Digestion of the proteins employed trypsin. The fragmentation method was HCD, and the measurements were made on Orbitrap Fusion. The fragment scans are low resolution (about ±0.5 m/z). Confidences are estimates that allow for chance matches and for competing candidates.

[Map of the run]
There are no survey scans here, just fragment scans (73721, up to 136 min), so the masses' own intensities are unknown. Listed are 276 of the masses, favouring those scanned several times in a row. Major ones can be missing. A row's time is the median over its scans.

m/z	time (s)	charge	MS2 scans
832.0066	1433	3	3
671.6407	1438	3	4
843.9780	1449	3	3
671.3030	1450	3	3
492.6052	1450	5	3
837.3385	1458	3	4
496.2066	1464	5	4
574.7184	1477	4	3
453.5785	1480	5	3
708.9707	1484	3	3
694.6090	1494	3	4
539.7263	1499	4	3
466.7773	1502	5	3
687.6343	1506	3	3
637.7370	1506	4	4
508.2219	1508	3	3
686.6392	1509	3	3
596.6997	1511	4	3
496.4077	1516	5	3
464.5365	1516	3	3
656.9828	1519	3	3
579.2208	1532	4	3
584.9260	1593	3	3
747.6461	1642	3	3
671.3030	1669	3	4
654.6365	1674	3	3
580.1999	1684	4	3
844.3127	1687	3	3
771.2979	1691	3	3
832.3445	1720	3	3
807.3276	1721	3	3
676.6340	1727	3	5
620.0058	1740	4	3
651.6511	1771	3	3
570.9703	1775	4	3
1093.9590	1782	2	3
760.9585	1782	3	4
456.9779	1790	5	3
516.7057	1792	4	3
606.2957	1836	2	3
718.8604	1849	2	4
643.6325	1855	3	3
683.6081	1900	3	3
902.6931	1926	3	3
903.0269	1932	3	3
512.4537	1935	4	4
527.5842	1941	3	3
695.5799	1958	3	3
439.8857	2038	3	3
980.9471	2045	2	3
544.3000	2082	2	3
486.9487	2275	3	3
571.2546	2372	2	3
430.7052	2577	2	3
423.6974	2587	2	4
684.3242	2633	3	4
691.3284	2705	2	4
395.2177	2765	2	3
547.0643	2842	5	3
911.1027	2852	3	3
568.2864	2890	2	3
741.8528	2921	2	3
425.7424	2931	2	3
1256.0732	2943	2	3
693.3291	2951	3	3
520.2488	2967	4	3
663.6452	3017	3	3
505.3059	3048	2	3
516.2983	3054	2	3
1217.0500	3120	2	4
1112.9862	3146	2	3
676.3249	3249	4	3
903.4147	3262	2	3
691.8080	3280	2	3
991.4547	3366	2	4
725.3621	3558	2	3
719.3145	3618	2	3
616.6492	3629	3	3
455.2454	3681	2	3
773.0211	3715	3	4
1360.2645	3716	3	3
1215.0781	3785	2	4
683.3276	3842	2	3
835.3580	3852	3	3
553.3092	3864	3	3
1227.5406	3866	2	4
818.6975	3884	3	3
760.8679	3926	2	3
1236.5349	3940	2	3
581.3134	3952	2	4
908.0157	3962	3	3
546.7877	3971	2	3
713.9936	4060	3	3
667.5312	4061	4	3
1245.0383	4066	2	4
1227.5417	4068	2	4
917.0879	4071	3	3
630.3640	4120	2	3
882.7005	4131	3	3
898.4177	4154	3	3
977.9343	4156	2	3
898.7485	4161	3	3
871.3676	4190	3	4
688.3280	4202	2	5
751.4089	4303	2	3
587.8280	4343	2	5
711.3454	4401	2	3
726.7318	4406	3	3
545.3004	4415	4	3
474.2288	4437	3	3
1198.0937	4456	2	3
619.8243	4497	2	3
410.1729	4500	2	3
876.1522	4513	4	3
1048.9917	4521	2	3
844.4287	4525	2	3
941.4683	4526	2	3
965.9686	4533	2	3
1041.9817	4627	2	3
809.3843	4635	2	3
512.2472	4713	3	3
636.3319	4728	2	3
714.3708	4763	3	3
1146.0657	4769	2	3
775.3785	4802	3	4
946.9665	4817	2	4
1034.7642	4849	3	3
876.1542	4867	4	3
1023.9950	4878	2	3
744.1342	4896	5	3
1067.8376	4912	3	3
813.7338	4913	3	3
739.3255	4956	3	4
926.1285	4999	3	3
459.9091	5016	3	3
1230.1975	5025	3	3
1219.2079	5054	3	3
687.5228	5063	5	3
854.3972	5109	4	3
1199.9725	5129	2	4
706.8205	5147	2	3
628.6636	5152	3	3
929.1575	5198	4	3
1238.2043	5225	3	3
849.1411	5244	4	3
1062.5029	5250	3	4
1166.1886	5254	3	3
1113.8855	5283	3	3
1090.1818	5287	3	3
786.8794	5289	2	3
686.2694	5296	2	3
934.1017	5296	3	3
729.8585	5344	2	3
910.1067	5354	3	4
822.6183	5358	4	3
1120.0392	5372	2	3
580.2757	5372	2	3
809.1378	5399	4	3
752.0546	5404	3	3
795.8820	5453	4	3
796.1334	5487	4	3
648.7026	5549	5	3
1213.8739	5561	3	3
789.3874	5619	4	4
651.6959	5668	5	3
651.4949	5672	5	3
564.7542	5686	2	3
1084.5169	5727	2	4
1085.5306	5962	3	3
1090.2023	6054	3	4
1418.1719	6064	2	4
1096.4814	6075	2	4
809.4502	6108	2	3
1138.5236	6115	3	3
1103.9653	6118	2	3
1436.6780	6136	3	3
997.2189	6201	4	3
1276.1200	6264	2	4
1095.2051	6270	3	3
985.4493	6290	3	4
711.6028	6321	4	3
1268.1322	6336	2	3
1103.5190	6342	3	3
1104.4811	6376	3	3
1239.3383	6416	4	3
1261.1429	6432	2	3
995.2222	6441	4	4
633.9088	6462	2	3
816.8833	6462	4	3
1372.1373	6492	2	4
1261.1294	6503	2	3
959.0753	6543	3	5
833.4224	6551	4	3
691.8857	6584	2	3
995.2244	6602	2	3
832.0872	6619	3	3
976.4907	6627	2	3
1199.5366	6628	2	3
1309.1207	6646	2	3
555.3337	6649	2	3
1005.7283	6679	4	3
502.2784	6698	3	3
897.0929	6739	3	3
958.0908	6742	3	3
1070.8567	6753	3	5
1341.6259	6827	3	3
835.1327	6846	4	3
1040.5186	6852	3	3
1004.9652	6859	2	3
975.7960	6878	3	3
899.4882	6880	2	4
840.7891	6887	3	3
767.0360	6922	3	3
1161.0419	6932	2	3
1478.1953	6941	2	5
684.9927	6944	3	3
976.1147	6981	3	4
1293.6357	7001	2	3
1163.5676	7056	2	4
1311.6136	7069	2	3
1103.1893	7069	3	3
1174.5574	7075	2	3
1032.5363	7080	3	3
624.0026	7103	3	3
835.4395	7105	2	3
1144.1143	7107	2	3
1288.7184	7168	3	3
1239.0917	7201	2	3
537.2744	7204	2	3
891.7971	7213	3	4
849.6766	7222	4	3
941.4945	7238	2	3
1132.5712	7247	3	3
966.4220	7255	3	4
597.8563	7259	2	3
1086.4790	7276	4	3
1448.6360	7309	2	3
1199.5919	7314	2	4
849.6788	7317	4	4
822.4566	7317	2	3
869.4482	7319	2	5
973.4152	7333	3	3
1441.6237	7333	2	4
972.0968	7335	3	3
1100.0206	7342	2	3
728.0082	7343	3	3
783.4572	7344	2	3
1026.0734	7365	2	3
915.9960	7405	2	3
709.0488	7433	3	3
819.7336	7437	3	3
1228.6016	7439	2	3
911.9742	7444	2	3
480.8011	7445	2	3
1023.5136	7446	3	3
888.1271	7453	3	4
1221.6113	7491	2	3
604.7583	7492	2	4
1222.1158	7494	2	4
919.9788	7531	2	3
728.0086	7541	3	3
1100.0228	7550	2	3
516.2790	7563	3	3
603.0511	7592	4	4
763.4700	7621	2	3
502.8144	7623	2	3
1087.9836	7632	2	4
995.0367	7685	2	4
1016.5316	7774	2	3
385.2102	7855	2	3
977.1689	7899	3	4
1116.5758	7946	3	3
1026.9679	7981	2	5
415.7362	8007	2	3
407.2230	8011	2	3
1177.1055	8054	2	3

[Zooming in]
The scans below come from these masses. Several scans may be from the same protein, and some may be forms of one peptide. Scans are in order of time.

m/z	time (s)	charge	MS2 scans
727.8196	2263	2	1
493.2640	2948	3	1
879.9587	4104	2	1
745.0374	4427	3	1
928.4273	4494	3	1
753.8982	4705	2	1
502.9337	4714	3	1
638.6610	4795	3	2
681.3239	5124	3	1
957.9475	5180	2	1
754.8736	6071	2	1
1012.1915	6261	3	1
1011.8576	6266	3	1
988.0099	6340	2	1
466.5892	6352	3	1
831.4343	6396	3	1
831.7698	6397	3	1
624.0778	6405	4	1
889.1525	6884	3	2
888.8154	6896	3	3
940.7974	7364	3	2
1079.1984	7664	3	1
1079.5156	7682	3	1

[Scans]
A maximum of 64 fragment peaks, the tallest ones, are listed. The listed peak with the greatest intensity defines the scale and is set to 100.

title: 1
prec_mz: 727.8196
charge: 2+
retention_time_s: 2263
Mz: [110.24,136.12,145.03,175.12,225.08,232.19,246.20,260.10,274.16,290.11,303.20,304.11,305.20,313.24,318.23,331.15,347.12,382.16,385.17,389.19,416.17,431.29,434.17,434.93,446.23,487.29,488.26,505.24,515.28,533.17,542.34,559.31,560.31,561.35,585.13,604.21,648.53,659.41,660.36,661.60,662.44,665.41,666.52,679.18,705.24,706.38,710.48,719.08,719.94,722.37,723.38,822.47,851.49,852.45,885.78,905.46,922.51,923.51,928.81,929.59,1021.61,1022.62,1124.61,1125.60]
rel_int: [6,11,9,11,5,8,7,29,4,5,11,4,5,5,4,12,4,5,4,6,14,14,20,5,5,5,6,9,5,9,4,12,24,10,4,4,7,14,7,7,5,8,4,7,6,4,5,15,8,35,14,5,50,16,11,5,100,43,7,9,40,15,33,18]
Fragment annotation: {"175.12": "y1", "232.19": "y2", "303.20": "y3", "431.29": "y4", "559.31": "y5", "722.37": "y6", "851.49": "y7", "922.51": "y8", "1021.61": "y9", "1124.61": "y10", "145.03": "b2", "260.10": "b3", "331.15": "b4", "434.17": "b5", "533.17": "b6", "604.21": "b7", "542.34": "y5-NH3", "905.46": "y8-NH3", "313.24": "b4-H2O", "416.17": "b5-H2O", "515.28": "b6-H2O", "505.24": "a6", "719.08": "precursor-H2O^2+", "136.12": "Y immonium", "723.38": "y6 isotope", "852.45": "y7 isotope", "923.51": "y8 isotope", "1022.62": "y9 isotope", "1125.60": "y10 isotope"}
Plausible peptides:
1) SGDACVAEYQQAGR (90%)

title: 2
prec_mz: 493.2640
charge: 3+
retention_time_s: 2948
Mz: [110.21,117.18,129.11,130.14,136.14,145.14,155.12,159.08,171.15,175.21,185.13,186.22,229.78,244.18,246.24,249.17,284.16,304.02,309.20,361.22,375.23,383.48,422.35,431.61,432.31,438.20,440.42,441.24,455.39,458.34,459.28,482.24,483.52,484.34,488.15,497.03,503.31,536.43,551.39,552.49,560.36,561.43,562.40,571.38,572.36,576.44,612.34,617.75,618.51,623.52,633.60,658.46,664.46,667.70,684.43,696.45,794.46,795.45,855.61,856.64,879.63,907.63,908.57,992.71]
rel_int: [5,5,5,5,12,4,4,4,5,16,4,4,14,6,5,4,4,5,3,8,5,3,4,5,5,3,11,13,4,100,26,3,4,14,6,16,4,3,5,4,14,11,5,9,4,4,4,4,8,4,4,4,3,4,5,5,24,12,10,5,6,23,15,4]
Fragment annotation: {"175.21": "y1", "361.22": "y3", "458.34": "y4", "229.78": "y4^2+", "571.38": "y5", "684.43": "y6", "855.61": "y8", "497.03": "y9^2+", "145.14": "b2", "244.18": "b3", "623.52": "b6", "794.46": "b8", "907.63": "b9", "441.24": "y4-NH3", "117.18": "a2", "110.21": "H immonium", "459.28": "y4 isotope", "572.36": "y5 isotope", "795.45": "b8 isotope", "856.64": "y8 isotope", "908.57": "b9 isotope"}
Plausible peptides:
1) SGVLEHGNILPGER (99%)

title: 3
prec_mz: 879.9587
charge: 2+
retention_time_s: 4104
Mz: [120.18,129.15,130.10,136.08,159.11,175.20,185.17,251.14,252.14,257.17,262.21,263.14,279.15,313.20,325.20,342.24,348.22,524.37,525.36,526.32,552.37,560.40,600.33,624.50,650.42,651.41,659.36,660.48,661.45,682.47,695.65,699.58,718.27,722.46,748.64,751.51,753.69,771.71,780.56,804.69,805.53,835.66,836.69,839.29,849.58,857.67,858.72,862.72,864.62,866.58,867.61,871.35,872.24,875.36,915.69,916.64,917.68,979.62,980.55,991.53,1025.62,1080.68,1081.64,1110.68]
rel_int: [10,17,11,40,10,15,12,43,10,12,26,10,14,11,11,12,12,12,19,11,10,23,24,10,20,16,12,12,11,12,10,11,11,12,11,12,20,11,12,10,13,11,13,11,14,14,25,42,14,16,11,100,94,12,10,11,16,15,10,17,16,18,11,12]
Fragment annotation: {"175.20": "y1", "262.21": "y2", "682.47": "y6", "866.58": "y8", "979.62": "y9", "1080.68": "y10", "695.65": "y13^2+", "257.17": "b3", "525.36": "b6-NH3", "342.24": "a4", "524.37": "y4 or b6-H2O", "780.56": "b8 or y15^2+", "871.35": "precursor-H2O^2+", "120.18": "F immonium", "867.61": "y8 isotope", "980.55": "y9 isotope", "1081.64": "y10 isotope"}
Plausible peptides:
1) QAGIATHTLIASAFDSR (99%)

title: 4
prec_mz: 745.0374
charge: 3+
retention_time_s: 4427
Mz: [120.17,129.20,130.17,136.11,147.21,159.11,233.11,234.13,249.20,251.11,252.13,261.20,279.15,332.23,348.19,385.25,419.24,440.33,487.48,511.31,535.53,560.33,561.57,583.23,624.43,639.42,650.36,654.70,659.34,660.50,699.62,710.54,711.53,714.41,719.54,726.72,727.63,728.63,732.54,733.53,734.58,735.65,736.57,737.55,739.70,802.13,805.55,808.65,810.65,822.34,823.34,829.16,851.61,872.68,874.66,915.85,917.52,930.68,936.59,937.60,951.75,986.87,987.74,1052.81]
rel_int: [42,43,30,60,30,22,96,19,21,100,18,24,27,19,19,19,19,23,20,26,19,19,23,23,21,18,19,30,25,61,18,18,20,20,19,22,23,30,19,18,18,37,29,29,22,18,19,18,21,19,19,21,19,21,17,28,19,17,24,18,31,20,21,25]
Fragment annotation: {"511.31": "y4", "624.43": "y5", "737.55": "y6", "808.65": "y7", "936.59": "y9", "654.70": "y13^2+", "829.16": "y16^2+", "872.68": "y17^2+", "951.75": "y19^2+", "261.20": "b2", "332.23": "b3", "805.55": "b17^2+", "385.25": "b4-H2O", "233.11": "a2", "440.33": "y3 or y8^2+", "120.17": "F immonium", "937.60": "y9 isotope"}
Plausible peptides:
1) FIAASSSDFN[Deamidated]GAQGAAILAHQR (85%)
2) FIAASSSDFNGAQ[Deamidated]GAAILAHQR (10%)
Same sequence; the site is what is uncertain.

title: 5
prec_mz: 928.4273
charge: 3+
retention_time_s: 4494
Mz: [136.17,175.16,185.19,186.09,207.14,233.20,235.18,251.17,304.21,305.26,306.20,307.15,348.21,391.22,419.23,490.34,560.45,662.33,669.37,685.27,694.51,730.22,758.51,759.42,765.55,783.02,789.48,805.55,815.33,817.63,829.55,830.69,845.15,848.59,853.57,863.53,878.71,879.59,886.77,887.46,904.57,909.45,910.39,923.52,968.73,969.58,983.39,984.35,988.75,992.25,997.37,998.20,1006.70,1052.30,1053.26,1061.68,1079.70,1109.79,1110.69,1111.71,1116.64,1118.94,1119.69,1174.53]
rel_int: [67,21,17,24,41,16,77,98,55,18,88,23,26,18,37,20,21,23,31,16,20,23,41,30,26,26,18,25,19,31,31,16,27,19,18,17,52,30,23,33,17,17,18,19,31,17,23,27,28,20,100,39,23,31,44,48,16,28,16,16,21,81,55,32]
Fragment annotation: {"175.16": "y1", "304.21": "y2", "490.34": "y4", "730.22": "y13^2+", "887.46": "y16^2+", "968.73": "y17^2+", "997.37": "y18^2+", "1061.68": "y19^2+", "1118.94": "y20^2+", "235.18": "b2", "306.20": "b3", "662.33": "b6", "207.14": "a2", "419.23": "y3 or b4", "136.17": "Y immonium"}
Plausible peptides:
1) AYALQDQGYDTVEAN[Deamidated]HQLGFAADER (50%)
2) AYALQDQGYDTVEANHQLGFAADER with an M+1 precursor (20%)
3) AYALQDQ[Deamidated]GYDTVEANHQLGFAADER (10%)
4) AYALQDQGYDTVEANHQ[Deamidated]LGFAADER (10%)
5) none of these (10%)

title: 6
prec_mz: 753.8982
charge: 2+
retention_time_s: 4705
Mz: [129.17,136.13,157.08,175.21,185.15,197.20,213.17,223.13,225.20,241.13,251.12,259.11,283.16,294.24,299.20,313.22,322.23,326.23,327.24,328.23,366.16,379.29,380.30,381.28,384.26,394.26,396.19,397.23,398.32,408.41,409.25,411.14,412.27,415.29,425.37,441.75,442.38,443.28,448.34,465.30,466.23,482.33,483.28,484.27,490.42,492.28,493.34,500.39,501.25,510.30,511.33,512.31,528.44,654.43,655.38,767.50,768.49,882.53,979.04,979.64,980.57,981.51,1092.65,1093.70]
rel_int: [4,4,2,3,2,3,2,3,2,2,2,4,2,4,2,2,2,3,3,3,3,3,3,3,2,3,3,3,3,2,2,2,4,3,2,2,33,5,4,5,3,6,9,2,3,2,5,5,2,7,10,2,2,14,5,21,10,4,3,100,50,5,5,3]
Fragment annotation: {"175.21": "y1", "442.38": "y4", "654.43": "y6", "767.50": "y7", "882.53": "y8", "441.75": "y8^2+", "979.64": "y9", "490.42": "y9^2+", "1092.65": "y10", "415.29": "b5", "528.44": "b6", "327.24": "y3-H2O", "425.37": "y4-NH3", "397.23": "b5-H2O", "398.32": "b5-NH3", "510.30": "b6-H2O", "511.33": "b6-NH3", "129.17": "a2", "500.39": "a6", "443.28": "y4 isotope", "512.31": "b6-NH3 isotope", "655.38": "y6 isotope", "768.49": "y7 isotope", "980.57": "y9 isotope", "1093.70": "y10 isotope"}
Plausible peptides:
1) GVGNSIPDIPDPVAR (99%)

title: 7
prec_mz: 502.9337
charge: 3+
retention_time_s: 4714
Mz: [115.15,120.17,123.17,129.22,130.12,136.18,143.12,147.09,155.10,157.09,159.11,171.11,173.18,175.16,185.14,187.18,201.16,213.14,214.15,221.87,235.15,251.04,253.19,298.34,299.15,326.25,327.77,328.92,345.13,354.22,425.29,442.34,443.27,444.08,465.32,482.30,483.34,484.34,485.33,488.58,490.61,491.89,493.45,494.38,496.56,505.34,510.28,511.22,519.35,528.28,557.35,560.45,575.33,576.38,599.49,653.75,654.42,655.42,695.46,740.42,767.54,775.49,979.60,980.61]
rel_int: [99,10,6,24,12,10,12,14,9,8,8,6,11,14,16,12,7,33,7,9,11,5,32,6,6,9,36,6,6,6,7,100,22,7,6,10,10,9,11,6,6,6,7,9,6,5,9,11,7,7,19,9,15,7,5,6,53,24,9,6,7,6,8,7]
Same neutral mass as scan 6, in a different charge state and at about the same time. The peaks in common include that scan's b6, y1, y4, y6, y7 and y9.
Fragment annotation: {"175.16": "y1", "345.13": "y3", "173.18": "y3^2+", "442.34": "y4", "221.87": "y4^2+", "557.35": "y5", "654.42": "y6", "327.77": "y6^2+", "767.54": "y7", "979.60": "y9", "157.09": "b2", "528.28": "b6", "740.42": "b8", "425.29": "y4-NH3", "510.28": "b6-H2O", "511.22": "b6-NH3", "129.22": "a2", "443.27": "y4 isotope", "655.42": "y6 isotope", "980.61": "y9 isotope"}
Plausible peptides:
1) GVGNSIPDIPDPVAR (99%)

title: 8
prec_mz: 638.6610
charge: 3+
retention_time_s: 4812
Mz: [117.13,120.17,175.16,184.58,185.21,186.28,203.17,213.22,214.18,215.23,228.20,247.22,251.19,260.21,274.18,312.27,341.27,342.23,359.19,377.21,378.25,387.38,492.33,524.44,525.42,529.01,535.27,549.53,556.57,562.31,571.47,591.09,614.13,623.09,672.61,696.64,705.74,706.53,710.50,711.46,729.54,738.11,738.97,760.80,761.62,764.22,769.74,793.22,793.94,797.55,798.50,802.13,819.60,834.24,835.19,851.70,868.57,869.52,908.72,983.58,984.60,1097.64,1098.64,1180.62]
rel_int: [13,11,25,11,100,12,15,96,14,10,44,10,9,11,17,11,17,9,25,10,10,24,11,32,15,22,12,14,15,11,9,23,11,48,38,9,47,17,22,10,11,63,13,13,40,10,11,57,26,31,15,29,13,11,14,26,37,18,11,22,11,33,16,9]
Fragment annotation: {"175.16": "y1", "274.18": "y2", "387.38": "y3", "524.44": "y4", "710.50": "y5", "797.55": "y6", "868.57": "y7", "983.58": "y8", "1097.64": "y9", "549.53": "y9^2+", "623.09": "y10^2+", "672.61": "y11^2+", "738.11": "y12^2+", "802.13": "y13^2+", "535.27": "y13^3+", "851.70": "y14^2+", "213.22": "b2", "312.27": "b3", "571.47": "b5", "185.21": "a2", "492.33": "y8^2+ or y12^3+", "525.42": "y4 isotope", "711.46": "y5 isotope", "798.50": "y6 isotope", "869.52": "y7 isotope", "984.60": "y8 isotope", "1098.64": "y9 isotope"}
Plausible peptides:
1) VLVQMVM[Oxidation]NDASWHLVR (95%)

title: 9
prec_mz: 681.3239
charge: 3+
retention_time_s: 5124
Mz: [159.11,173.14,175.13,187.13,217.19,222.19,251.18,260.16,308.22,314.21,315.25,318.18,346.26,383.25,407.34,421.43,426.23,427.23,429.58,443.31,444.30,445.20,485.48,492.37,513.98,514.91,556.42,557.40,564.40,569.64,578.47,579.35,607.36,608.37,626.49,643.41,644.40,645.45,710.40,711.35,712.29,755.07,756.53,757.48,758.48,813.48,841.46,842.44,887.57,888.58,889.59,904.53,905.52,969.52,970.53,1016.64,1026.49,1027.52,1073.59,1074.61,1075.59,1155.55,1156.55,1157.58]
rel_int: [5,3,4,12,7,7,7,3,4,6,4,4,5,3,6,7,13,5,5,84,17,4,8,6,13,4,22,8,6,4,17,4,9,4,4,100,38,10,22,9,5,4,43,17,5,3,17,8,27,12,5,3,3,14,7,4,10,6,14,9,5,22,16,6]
Fragment annotation: {"175.13": "y1", "346.26": "y3", "443.31": "y4", "222.19": "y4^2+", "556.42": "y5", "643.41": "y6", "756.53": "y7", "887.57": "y8", "1016.64": "y9", "1073.59": "y10", "251.18": "b2", "308.22": "b3", "492.37": "b5", "607.36": "b6", "710.40": "b7", "841.46": "b8", "969.52": "b9", "485.48": "b9^2+", "1026.49": "b10", "513.98": "b10^2+", "1155.55": "b11", "578.47": "b11^2+", "426.23": "y4-NH3", "813.48": "a8", "427.23": "y4-NH3 isotope", "444.30": "y4 isotope", "557.40": "y5 isotope", "608.37": "b6 isotope", "644.40": "y6 isotope", "711.35": "b7 isotope", "757.48": "y7 isotope", "842.44": "b8 isotope", "888.58": "y8 isotope", "970.53": "b9 isotope", "1027.52": "b10 isotope", "1074.61": "y10 isotope", "1156.55": "b11 isotope"}
Plausible peptides:
1) IHGLADCMQGEMISLPGNR (90%)

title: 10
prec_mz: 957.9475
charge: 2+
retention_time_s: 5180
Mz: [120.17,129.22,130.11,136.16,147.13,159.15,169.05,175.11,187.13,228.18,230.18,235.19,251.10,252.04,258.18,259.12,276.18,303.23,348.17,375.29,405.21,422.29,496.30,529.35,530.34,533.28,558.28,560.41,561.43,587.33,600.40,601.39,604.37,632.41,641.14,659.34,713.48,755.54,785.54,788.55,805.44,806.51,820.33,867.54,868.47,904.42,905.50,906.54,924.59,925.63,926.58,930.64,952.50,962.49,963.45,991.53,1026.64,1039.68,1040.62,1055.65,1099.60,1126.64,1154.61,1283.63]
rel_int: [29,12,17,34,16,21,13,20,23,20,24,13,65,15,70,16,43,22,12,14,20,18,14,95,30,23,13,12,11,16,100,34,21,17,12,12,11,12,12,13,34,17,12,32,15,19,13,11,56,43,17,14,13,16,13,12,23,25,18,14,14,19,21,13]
Fragment annotation: {"175.11": "y1", "303.23": "y2", "529.35": "y4", "600.40": "y5", "713.48": "y6", "867.54": "y8", "924.59": "y9", "1039.68": "y10", "1154.61": "y11", "1283.63": "y12", "258.18": "b2", "405.21": "b3", "533.28": "b4", "632.41": "b5", "991.53": "b8", "230.18": "a2", "604.37": "a5", "120.17": "F immonium", "159.15": "W immonium", "530.34": "y4 isotope", "601.39": "y5 isotope", "868.47": "y8 isotope", "1040.62": "y10 isotope"}
Plausible peptides:
1) AWFQVEDDGPGIAPEQR (99%)

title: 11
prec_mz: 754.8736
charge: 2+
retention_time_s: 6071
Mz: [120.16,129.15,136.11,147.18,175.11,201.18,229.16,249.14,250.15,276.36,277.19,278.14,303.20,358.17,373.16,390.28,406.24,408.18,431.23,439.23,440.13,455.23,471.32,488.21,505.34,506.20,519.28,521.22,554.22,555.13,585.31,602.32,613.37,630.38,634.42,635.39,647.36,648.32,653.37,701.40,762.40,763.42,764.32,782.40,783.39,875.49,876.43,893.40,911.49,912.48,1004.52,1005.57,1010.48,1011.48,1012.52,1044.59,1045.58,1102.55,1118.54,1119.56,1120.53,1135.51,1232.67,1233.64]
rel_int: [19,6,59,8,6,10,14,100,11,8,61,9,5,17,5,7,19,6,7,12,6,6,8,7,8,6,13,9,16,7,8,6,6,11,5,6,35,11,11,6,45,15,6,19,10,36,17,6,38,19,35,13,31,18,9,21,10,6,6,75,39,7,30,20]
Fragment annotation: {"175.11": "y1", "303.20": "y2", "406.24": "y3", "519.28": "y4", "647.36": "y5", "762.40": "y6", "875.49": "y7", "1004.52": "y8", "1119.56": "y9", "1232.67": "y10", "277.19": "b2", "390.28": "b3", "505.34": "b4", "634.42": "b5", "630.38": "y5-NH3", "1102.55": "y9-NH3", "249.14": "a2", "648.32": "y5 isotope", "763.42": "y6 isotope", "876.43": "y7 isotope", "1005.57": "y8 isotope", "1120.53": "y9 isotope", "1233.64": "y10 isotope"}
Plausible peptides:
1) YIIDELDQICQR (90%)

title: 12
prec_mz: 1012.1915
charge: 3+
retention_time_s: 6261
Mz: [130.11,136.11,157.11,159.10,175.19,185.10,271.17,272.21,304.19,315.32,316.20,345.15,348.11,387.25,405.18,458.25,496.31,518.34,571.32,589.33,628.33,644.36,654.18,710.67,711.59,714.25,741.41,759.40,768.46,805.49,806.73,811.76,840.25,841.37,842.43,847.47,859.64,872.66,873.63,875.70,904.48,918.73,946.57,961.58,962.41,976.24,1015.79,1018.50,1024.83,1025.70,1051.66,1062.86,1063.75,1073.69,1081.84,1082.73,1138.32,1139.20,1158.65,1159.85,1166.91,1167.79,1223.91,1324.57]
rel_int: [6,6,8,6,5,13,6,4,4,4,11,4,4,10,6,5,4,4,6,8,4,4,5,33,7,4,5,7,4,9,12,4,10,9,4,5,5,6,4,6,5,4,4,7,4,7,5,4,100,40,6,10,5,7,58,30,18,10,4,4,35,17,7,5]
Fragment annotation: {"175.19": "y1", "304.19": "y2", "1051.66": "y9", "710.67": "y12^2+", "840.25": "y15^2+", "875.70": "y16^2+", "976.24": "y18^2+", "1024.83": "y19^2+", "1081.84": "y20^2+", "1166.91": "y22^2+", "1223.91": "y23^2+", "185.10": "b2", "316.20": "b3", "387.25": "b4", "589.33": "b6", "759.40": "b8", "571.32": "b6-H2O", "741.41": "b8-H2O", "157.11": "a2 or y1-H2O"}
Plausible peptides:
1) AIMASDLGLN[Deamidated]PNSAGSDIRVPLPPLTEER (35%)
2) AIMASDLGLNPN[Deamidated]SAGSDIRVPLPPLTEER (35%)
3) AIMASDLGLNPNSAGSDIRVPLPPLTEER with an M+1 precursor (15%)
4) none of these (15%)

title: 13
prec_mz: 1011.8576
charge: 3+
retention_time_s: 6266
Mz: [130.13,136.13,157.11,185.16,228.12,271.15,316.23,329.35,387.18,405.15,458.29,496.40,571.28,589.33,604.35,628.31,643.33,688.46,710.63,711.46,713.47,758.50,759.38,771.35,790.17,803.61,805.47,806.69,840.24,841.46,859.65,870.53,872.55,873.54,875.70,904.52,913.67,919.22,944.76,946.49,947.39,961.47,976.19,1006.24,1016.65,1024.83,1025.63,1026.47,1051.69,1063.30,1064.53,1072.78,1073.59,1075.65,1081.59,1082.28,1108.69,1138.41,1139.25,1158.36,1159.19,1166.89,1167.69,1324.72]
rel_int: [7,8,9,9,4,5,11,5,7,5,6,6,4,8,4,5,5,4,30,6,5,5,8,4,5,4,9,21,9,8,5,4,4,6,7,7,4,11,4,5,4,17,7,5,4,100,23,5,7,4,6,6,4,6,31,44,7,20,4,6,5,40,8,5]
Fragment annotation: {"841.46": "y7", "1051.69": "y9", "710.63": "y12^2+", "840.24": "y15^2+", "875.70": "y16^2+", "919.22": "y17^2+", "976.19": "y18^2+", "1024.83": "y19^2+", "1081.59": "y20^2+", "1138.41": "y21^2+", "1166.89": "y22^2+", "185.16": "b2", "316.23": "b3", "387.18": "b4", "589.33": "b6", "759.38": "b8", "872.55": "b9", "571.28": "b6-H2O", "157.11": "y1-H2O or a2"}
Plausible peptides:
1) AIMASDLGLNPNSAGSDIRVPLPPLTEER (99%)

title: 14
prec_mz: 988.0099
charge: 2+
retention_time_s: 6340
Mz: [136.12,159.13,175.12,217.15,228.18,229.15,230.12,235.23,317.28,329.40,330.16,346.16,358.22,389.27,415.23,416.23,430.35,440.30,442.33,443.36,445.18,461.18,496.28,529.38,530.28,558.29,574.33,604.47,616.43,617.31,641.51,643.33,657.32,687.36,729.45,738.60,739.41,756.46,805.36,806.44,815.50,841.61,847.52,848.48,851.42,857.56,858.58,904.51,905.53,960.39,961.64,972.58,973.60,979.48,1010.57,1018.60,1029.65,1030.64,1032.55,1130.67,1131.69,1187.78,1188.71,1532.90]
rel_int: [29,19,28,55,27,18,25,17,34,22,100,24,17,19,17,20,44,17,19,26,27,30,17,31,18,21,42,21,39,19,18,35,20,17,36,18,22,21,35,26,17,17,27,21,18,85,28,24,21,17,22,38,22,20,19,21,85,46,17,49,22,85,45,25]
Fragment annotation: {"175.12": "y1", "317.28": "y3", "430.35": "y4", "529.38": "y5", "616.43": "y6", "729.45": "y7", "857.56": "y9", "972.58": "y10", "1029.65": "y11", "1130.67": "y12", "1187.78": "y13", "1532.90": "y16", "217.15": "b2", "330.16": "b3", "443.36": "b4", "558.29": "b5", "687.36": "b6", "228.18": "y2-H2O", "415.23": "a4", "617.31": "y6 isotope", "858.58": "y9 isotope", "973.60": "y10 isotope", "1030.64": "y11 isotope", "1131.69": "y12 isotope", "1188.71": "y13 isotope"}
Plausible peptides:
1) ICLIDETGTGDGALSVLAAR (90%)

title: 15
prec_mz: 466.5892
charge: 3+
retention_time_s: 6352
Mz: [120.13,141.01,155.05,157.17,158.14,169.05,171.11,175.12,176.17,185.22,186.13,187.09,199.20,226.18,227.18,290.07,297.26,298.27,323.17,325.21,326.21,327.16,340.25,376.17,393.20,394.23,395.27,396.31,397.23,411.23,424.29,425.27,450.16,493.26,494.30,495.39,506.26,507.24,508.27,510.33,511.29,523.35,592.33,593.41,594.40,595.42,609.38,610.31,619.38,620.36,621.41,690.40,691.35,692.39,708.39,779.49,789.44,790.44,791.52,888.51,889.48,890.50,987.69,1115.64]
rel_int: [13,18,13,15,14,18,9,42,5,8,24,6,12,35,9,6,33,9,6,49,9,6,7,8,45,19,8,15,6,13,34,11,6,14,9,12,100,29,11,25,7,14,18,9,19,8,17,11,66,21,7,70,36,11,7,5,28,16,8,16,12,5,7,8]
Fragment annotation: {"175.12": "y1", "290.07": "y2", "393.20": "y3", "506.26": "y4", "619.38": "y5", "690.40": "y6", "789.44": "y7", "888.51": "y8", "1115.64": "y11", "186.13": "b2", "340.25": "b4", "411.23": "b5", "510.33": "b6", "609.38": "b7", "708.39": "b8", "779.49": "b9", "157.17": "y1-H2O", "376.17": "y3-NH3", "169.05": "b2-NH3", "323.17": "b4-NH3", "493.26": "b6-NH3", "592.33": "b7-NH3", "507.24": "y4 isotope", "511.29": "b6 isotope", "593.41": "b7-NH3 isotope", "620.36": "y5 isotope", "691.35": "y6 isotope", "790.44": "y7 isotope", "889.48": "y8 isotope"}
Plausible peptides:
1) ANPGAVVVAIICDR (90%)

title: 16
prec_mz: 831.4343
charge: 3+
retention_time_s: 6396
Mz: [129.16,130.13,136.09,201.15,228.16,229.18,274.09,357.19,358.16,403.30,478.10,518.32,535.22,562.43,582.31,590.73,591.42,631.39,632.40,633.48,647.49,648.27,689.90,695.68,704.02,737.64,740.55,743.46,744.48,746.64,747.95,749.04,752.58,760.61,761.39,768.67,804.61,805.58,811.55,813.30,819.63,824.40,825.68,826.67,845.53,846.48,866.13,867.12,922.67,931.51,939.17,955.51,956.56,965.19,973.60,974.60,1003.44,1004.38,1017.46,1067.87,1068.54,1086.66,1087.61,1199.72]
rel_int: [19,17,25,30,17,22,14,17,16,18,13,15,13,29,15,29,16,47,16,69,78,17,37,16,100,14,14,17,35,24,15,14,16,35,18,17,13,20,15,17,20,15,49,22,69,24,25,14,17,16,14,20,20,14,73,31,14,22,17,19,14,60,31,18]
Fragment annotation: {"274.09": "y2", "403.30": "y3", "518.32": "y4", "631.39": "y5", "744.48": "y6", "845.53": "y7", "973.60": "y8", "1086.66": "y9", "1199.72": "y10", "811.55": "y14^2+", "1004.38": "y17^2+", "229.18": "b2", "562.43": "b9^2+", "590.73": "b10^2+", "647.49": "b11^2+", "704.02": "b12^2+", "760.61": "b13^2+", "824.40": "b14^2+", "931.51": "b16^2+", "866.13": "b15-H2O^2+", "922.67": "b16-H2O^2+", "201.15": "a2", "825.68": "precursor-H2O^3+", "632.40": "y5 isotope", "846.48": "y7 isotope", "974.60": "y8 isotope", "1087.61": "y9 isotope"}
Plausible peptides:
1) DLEKEQQHDGLLLQTILDEVR (99%)

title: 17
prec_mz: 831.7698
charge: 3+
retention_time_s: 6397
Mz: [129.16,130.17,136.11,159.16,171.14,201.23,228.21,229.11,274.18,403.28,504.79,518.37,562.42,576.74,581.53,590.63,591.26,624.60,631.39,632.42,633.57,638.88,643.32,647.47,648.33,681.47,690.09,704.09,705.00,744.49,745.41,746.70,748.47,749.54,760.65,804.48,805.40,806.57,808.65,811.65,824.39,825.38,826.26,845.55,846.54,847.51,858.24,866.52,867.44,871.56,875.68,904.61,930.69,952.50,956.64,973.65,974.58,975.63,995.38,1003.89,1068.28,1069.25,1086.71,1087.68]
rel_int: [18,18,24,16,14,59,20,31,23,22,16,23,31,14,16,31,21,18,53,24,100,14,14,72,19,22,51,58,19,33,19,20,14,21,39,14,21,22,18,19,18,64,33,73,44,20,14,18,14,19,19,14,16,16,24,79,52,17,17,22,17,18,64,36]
Fragment annotation: {"274.18": "y2", "403.28": "y3", "518.37": "y4", "631.39": "y5", "744.49": "y6", "845.55": "y7", "973.65": "y8", "1086.71": "y9", "811.65": "y14^2+", "875.68": "y15^2+", "1068.28": "y18^2+", "229.11": "b2", "871.56": "b7", "504.79": "b8^2+", "562.42": "b9^2+", "590.63": "b10^2+", "647.47": "b11^2+", "704.09": "b12^2+", "760.65": "b13^2+", "824.39": "b14^2+", "930.69": "y16-H2O^2+", "201.23": "a2", "632.42": "y5 isotope", "745.41": "y6 isotope", "846.54": "y7 isotope", "974.58": "y8 isotope", "1087.68": "y9 isotope"}
Plausible peptides:
1) DLEKEQQHDGLLLQTILDEVR with an M+1 precursor (90%)

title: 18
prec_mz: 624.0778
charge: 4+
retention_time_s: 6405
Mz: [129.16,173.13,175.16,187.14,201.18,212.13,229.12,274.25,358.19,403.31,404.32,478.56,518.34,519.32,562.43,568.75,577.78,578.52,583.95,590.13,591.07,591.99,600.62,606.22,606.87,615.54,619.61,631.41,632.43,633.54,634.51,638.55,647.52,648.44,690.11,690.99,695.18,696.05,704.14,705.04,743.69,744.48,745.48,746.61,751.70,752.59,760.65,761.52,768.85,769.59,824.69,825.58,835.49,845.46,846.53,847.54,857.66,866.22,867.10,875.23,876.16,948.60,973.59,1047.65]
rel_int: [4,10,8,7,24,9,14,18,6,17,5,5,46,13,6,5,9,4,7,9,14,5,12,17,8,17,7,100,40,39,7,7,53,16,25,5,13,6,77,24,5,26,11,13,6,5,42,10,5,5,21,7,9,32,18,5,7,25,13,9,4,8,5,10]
Fragment annotation: {"175.16": "y1", "274.25": "y2", "403.31": "y3", "518.34": "y4", "631.41": "y5", "744.48": "y6", "845.46": "y7", "973.59": "y8", "600.62": "y10^2+", "229.12": "b2", "358.19": "b3", "562.43": "b9^2+", "591.07": "b10^2+", "647.52": "b11^2+", "704.14": "b12^2+", "760.65": "b13^2+", "824.69": "b14^2+", "875.23": "b15^2+", "638.55": "b11-H2O^2+", "866.22": "b15-H2O^2+", "201.18": "a2", "404.32": "y3 isotope", "519.32": "y4 isotope", "632.43": "y5 isotope", "745.48": "y6 isotope", "846.53": "y7 isotope"}
Plausible peptides:
1) DLEKEQQHDGLLLQTILDEVR with an M+1 precursor (50%)
2) DLEKEQQ[Deamidated]HDGLLLQTILDEVR (20%)
3) DLEKEQ[Deamidated]QHDGLLLQTILDEVR (10%)
4) DLEKEQQHDGLLLQ[Deamidated]TILDEVR (5%)
5) none of these (15%)

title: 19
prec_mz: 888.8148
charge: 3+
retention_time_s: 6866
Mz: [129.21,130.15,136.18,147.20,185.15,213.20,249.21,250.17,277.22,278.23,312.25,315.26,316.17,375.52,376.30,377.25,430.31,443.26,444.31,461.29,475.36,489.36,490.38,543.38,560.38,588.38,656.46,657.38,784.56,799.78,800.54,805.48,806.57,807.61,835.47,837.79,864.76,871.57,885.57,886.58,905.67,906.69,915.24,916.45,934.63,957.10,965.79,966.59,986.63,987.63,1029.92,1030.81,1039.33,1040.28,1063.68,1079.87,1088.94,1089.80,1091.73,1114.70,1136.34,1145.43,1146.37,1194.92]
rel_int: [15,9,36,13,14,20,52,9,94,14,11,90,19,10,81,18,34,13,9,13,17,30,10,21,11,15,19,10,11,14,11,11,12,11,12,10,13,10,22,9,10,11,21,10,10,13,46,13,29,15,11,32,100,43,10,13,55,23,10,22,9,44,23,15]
Fragment annotation: {"147.20": "y1", "315.26": "y3", "430.31": "y4", "543.38": "y5", "656.46": "y6", "784.56": "y7", "885.57": "y8", "986.63": "y9", "1114.70": "y10", "864.76": "y15^2+", "915.24": "y16^2+", "965.79": "y17^2+", "1039.33": "y18^2+", "1088.94": "y19^2+", "1145.43": "y20^2+", "1194.92": "y21^2+", "277.22": "b2", "376.30": "b3", "489.36": "b4", "588.38": "b5", "129.21": "y1-H2O", "1136.34": "y20-H2O^2+", "249.21": "a2", "136.18": "Y immonium", "377.25": "b3 isotope", "490.38": "b4 isotope", "657.38": "y6 isotope", "886.58": "y8 isotope", "987.63": "y9 isotope"}
Plausible peptides:
1) LYVLVFTTEKDLQQTTQLLDPAK (90%)

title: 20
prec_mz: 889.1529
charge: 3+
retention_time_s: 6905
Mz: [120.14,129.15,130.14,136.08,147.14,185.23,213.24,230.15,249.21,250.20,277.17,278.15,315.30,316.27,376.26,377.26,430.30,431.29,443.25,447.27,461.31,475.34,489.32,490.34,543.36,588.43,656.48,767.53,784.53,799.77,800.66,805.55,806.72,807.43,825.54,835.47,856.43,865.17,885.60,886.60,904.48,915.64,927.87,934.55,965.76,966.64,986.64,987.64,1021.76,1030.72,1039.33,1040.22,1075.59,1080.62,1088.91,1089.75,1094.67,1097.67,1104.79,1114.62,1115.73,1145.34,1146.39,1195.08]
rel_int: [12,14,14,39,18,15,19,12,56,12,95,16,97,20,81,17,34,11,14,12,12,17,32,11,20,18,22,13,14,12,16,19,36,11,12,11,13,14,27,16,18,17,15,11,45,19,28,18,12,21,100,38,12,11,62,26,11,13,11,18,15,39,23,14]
Fragment annotation: {"147.14": "y1", "315.30": "y3", "430.30": "y4", "543.36": "y5", "656.48": "y6", "784.53": "y7", "885.60": "y8", "986.64": "y9", "1114.62": "y10", "965.76": "y17^2+", "1039.33": "y18^2+", "1088.91": "y19^2+", "1145.34": "y20^2+", "277.17": "b2", "376.26": "b3", "489.32": "b4", "588.43": "b5", "129.15": "y1-H2O", "130.14": "y1-NH3", "1097.67": "y10-NH3", "249.21": "a2", "120.14": "F immonium", "136.08": "Y immonium", "377.26": "b3 isotope", "431.29": "y4 isotope", "490.34": "b4 isotope", "886.60": "y8 isotope", "987.64": "y9 isotope", "1115.73": "y10 isotope"}
Plausible peptides:
1) LYVLVFTTEKDLQQTTQLLDPAK with an M+1 precursor (35%)
2) LYVLVFTTEKDLQ[Deamidated]QTTQLLDPAK (30%)
3) LYVLVFTTEKDLQQ[Deamidated]TTQLLDPAK (15%)
4) none of these (20%)

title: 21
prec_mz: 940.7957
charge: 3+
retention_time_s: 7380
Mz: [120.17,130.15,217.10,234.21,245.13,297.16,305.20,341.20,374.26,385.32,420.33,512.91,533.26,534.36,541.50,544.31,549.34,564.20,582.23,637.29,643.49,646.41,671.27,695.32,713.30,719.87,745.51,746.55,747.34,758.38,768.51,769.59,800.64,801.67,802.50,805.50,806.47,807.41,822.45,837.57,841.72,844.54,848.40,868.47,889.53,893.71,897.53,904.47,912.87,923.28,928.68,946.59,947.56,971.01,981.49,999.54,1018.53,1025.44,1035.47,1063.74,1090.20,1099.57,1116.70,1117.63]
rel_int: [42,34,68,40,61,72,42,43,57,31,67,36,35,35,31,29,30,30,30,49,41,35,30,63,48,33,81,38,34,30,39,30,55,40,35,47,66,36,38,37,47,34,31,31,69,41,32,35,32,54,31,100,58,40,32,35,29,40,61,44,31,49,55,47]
Fragment annotation: {"234.21": "y2", "305.20": "y3", "420.33": "y4", "533.26": "y5", "646.41": "y6", "745.51": "y7", "802.50": "y8", "889.53": "y9", "946.59": "y10", "1116.70": "y12", "893.71": "y18^2+", "1063.74": "y21^2+", "582.23": "b5", "695.32": "b6", "1035.47": "b9", "564.20": "b5-H2O", "1018.53": "b9-NH3", "120.17": "F immonium", "746.55": "y7 isotope", "947.56": "y10 isotope", "1117.63": "y12 isotope"}
Plausible peptides:
1) FFGDDLPDQPAQPFEGLGSGVIIN[Deamidated]ASK (98%)

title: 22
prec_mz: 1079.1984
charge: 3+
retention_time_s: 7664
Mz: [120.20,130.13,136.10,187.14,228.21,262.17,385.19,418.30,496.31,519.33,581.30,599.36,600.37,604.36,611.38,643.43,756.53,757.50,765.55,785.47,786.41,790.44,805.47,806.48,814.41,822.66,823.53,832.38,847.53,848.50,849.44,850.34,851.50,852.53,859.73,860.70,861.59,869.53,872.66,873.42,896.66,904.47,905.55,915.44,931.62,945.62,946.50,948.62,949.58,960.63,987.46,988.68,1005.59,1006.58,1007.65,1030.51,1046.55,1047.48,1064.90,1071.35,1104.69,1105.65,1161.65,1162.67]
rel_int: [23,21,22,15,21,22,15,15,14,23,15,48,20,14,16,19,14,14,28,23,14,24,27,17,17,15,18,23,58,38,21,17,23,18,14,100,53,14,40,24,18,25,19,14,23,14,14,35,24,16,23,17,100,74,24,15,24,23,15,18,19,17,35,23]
Fragment annotation: {"262.17": "y2", "418.30": "y4", "519.33": "y5", "790.44": "y8", "847.53": "y9", "948.62": "y10", "1005.59": "y11", "1104.69": "y12", "1161.65": "y13", "599.36": "b6", "785.47": "b7", "872.66": "b16^2+", "581.30": "b6-H2O or y13^2+", "120.20": "F immonium", "600.37": "b6 isotope", "786.41": "b7 isotope", "848.50": "y9 isotope", "949.58": "y10 isotope", "1006.58": "y11 isotope", "1162.67": "y13 isotope"}
Plausible peptides:
1) TTGPEIWEDTDGQVDVFIAGVGTGGTLTGVSR (90%)

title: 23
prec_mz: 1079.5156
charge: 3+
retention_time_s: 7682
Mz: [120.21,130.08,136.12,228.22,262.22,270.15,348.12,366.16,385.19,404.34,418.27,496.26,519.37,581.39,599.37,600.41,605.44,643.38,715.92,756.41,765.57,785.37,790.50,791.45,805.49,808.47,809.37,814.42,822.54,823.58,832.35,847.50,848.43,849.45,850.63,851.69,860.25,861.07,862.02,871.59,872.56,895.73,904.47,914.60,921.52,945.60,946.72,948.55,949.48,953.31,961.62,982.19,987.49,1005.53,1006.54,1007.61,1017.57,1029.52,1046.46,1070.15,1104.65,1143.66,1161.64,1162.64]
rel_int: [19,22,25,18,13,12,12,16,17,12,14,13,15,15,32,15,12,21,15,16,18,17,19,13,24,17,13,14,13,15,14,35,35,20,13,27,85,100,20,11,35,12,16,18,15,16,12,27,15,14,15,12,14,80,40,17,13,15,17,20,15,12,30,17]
Fragment annotation: {"262.22": "y2", "418.27": "y4", "519.37": "y5", "790.50": "y8", "847.50": "y9", "948.55": "y10", "1005.53": "y11", "1104.65": "y12", "1161.64": "y13", "599.37": "b6", "785.37": "b7", "914.60": "b8", "1029.52": "b9", "1143.66": "y13-H2O", "581.39": "y13^2+ or b6-H2O", "120.21": "F immonium", "600.41": "b6 isotope", "949.48": "y10 isotope", "1006.54": "y11 isotope", "1162.64": "y13 isotope"}
Plausible peptides:
1) TTGPEIWEDTDGQ[Deamidated]VDVFIAGVGTGGTLTGVSR (35%)
2) none of these (65%)

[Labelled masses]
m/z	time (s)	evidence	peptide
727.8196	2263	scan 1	SGDACVAEYQQAGR
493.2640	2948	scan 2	SGVLEHGNILPGER
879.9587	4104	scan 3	QAGIATHTLIASAFDSR
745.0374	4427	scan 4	FIAASSSDFN[Deamidated]GAQGAAILAHQR (site uncertain)
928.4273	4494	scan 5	AYALQDQGYDTVEAN[Deamidated]HQLGFAADER (modification uncertain)
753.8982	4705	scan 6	GVGNSIPDIPDPVAR
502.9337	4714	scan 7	GVGNSIPDIPDPVAR
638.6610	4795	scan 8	VLVQMVM[Oxidation]NDASWHLVR
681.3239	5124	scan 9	IHGLADCMQGEMISLPGNR
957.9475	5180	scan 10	AWFQVEDDGPGIAPEQR
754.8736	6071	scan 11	YIIDELDQICQR
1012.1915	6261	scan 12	AIMASDLGLN[Deamidated]PNSAGSDIRVPLPPLTEER (modification uncertain)
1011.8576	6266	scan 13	AIMASDLGLNPNSAGSDIRVPLPPLTEER
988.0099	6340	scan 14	ICLIDETGTGDGALSVLAAR
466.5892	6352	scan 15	ANPGAVVVAIICDR
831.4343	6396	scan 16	DLEKEQQHDGLLLQTILDEVR
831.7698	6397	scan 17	DLEKEQQHDGLLLQTILDEVR with an M+1 precursor
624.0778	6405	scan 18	DLEKEQQHDGLLLQTILDEVR with an M+1 precursor (modification uncertain)
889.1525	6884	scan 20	LYVLVFTTEKDLQQTTQLLDPAK with an M+1 precursor (modification uncertain)
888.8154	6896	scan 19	LYVLVFTTEKDLQQTTQLLDPAK
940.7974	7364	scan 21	FFGDDLPDQPAQPFEGLGSGVIIN[Deamidated]ASK
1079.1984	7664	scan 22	TTGPEIWEDTDGQVDVFIAGVGTGGTLTGVSR
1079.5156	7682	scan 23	TTGPEIWEDTDGQ[Deamidated]VDVFIAGVGTGGTLTGVSR (only a guess)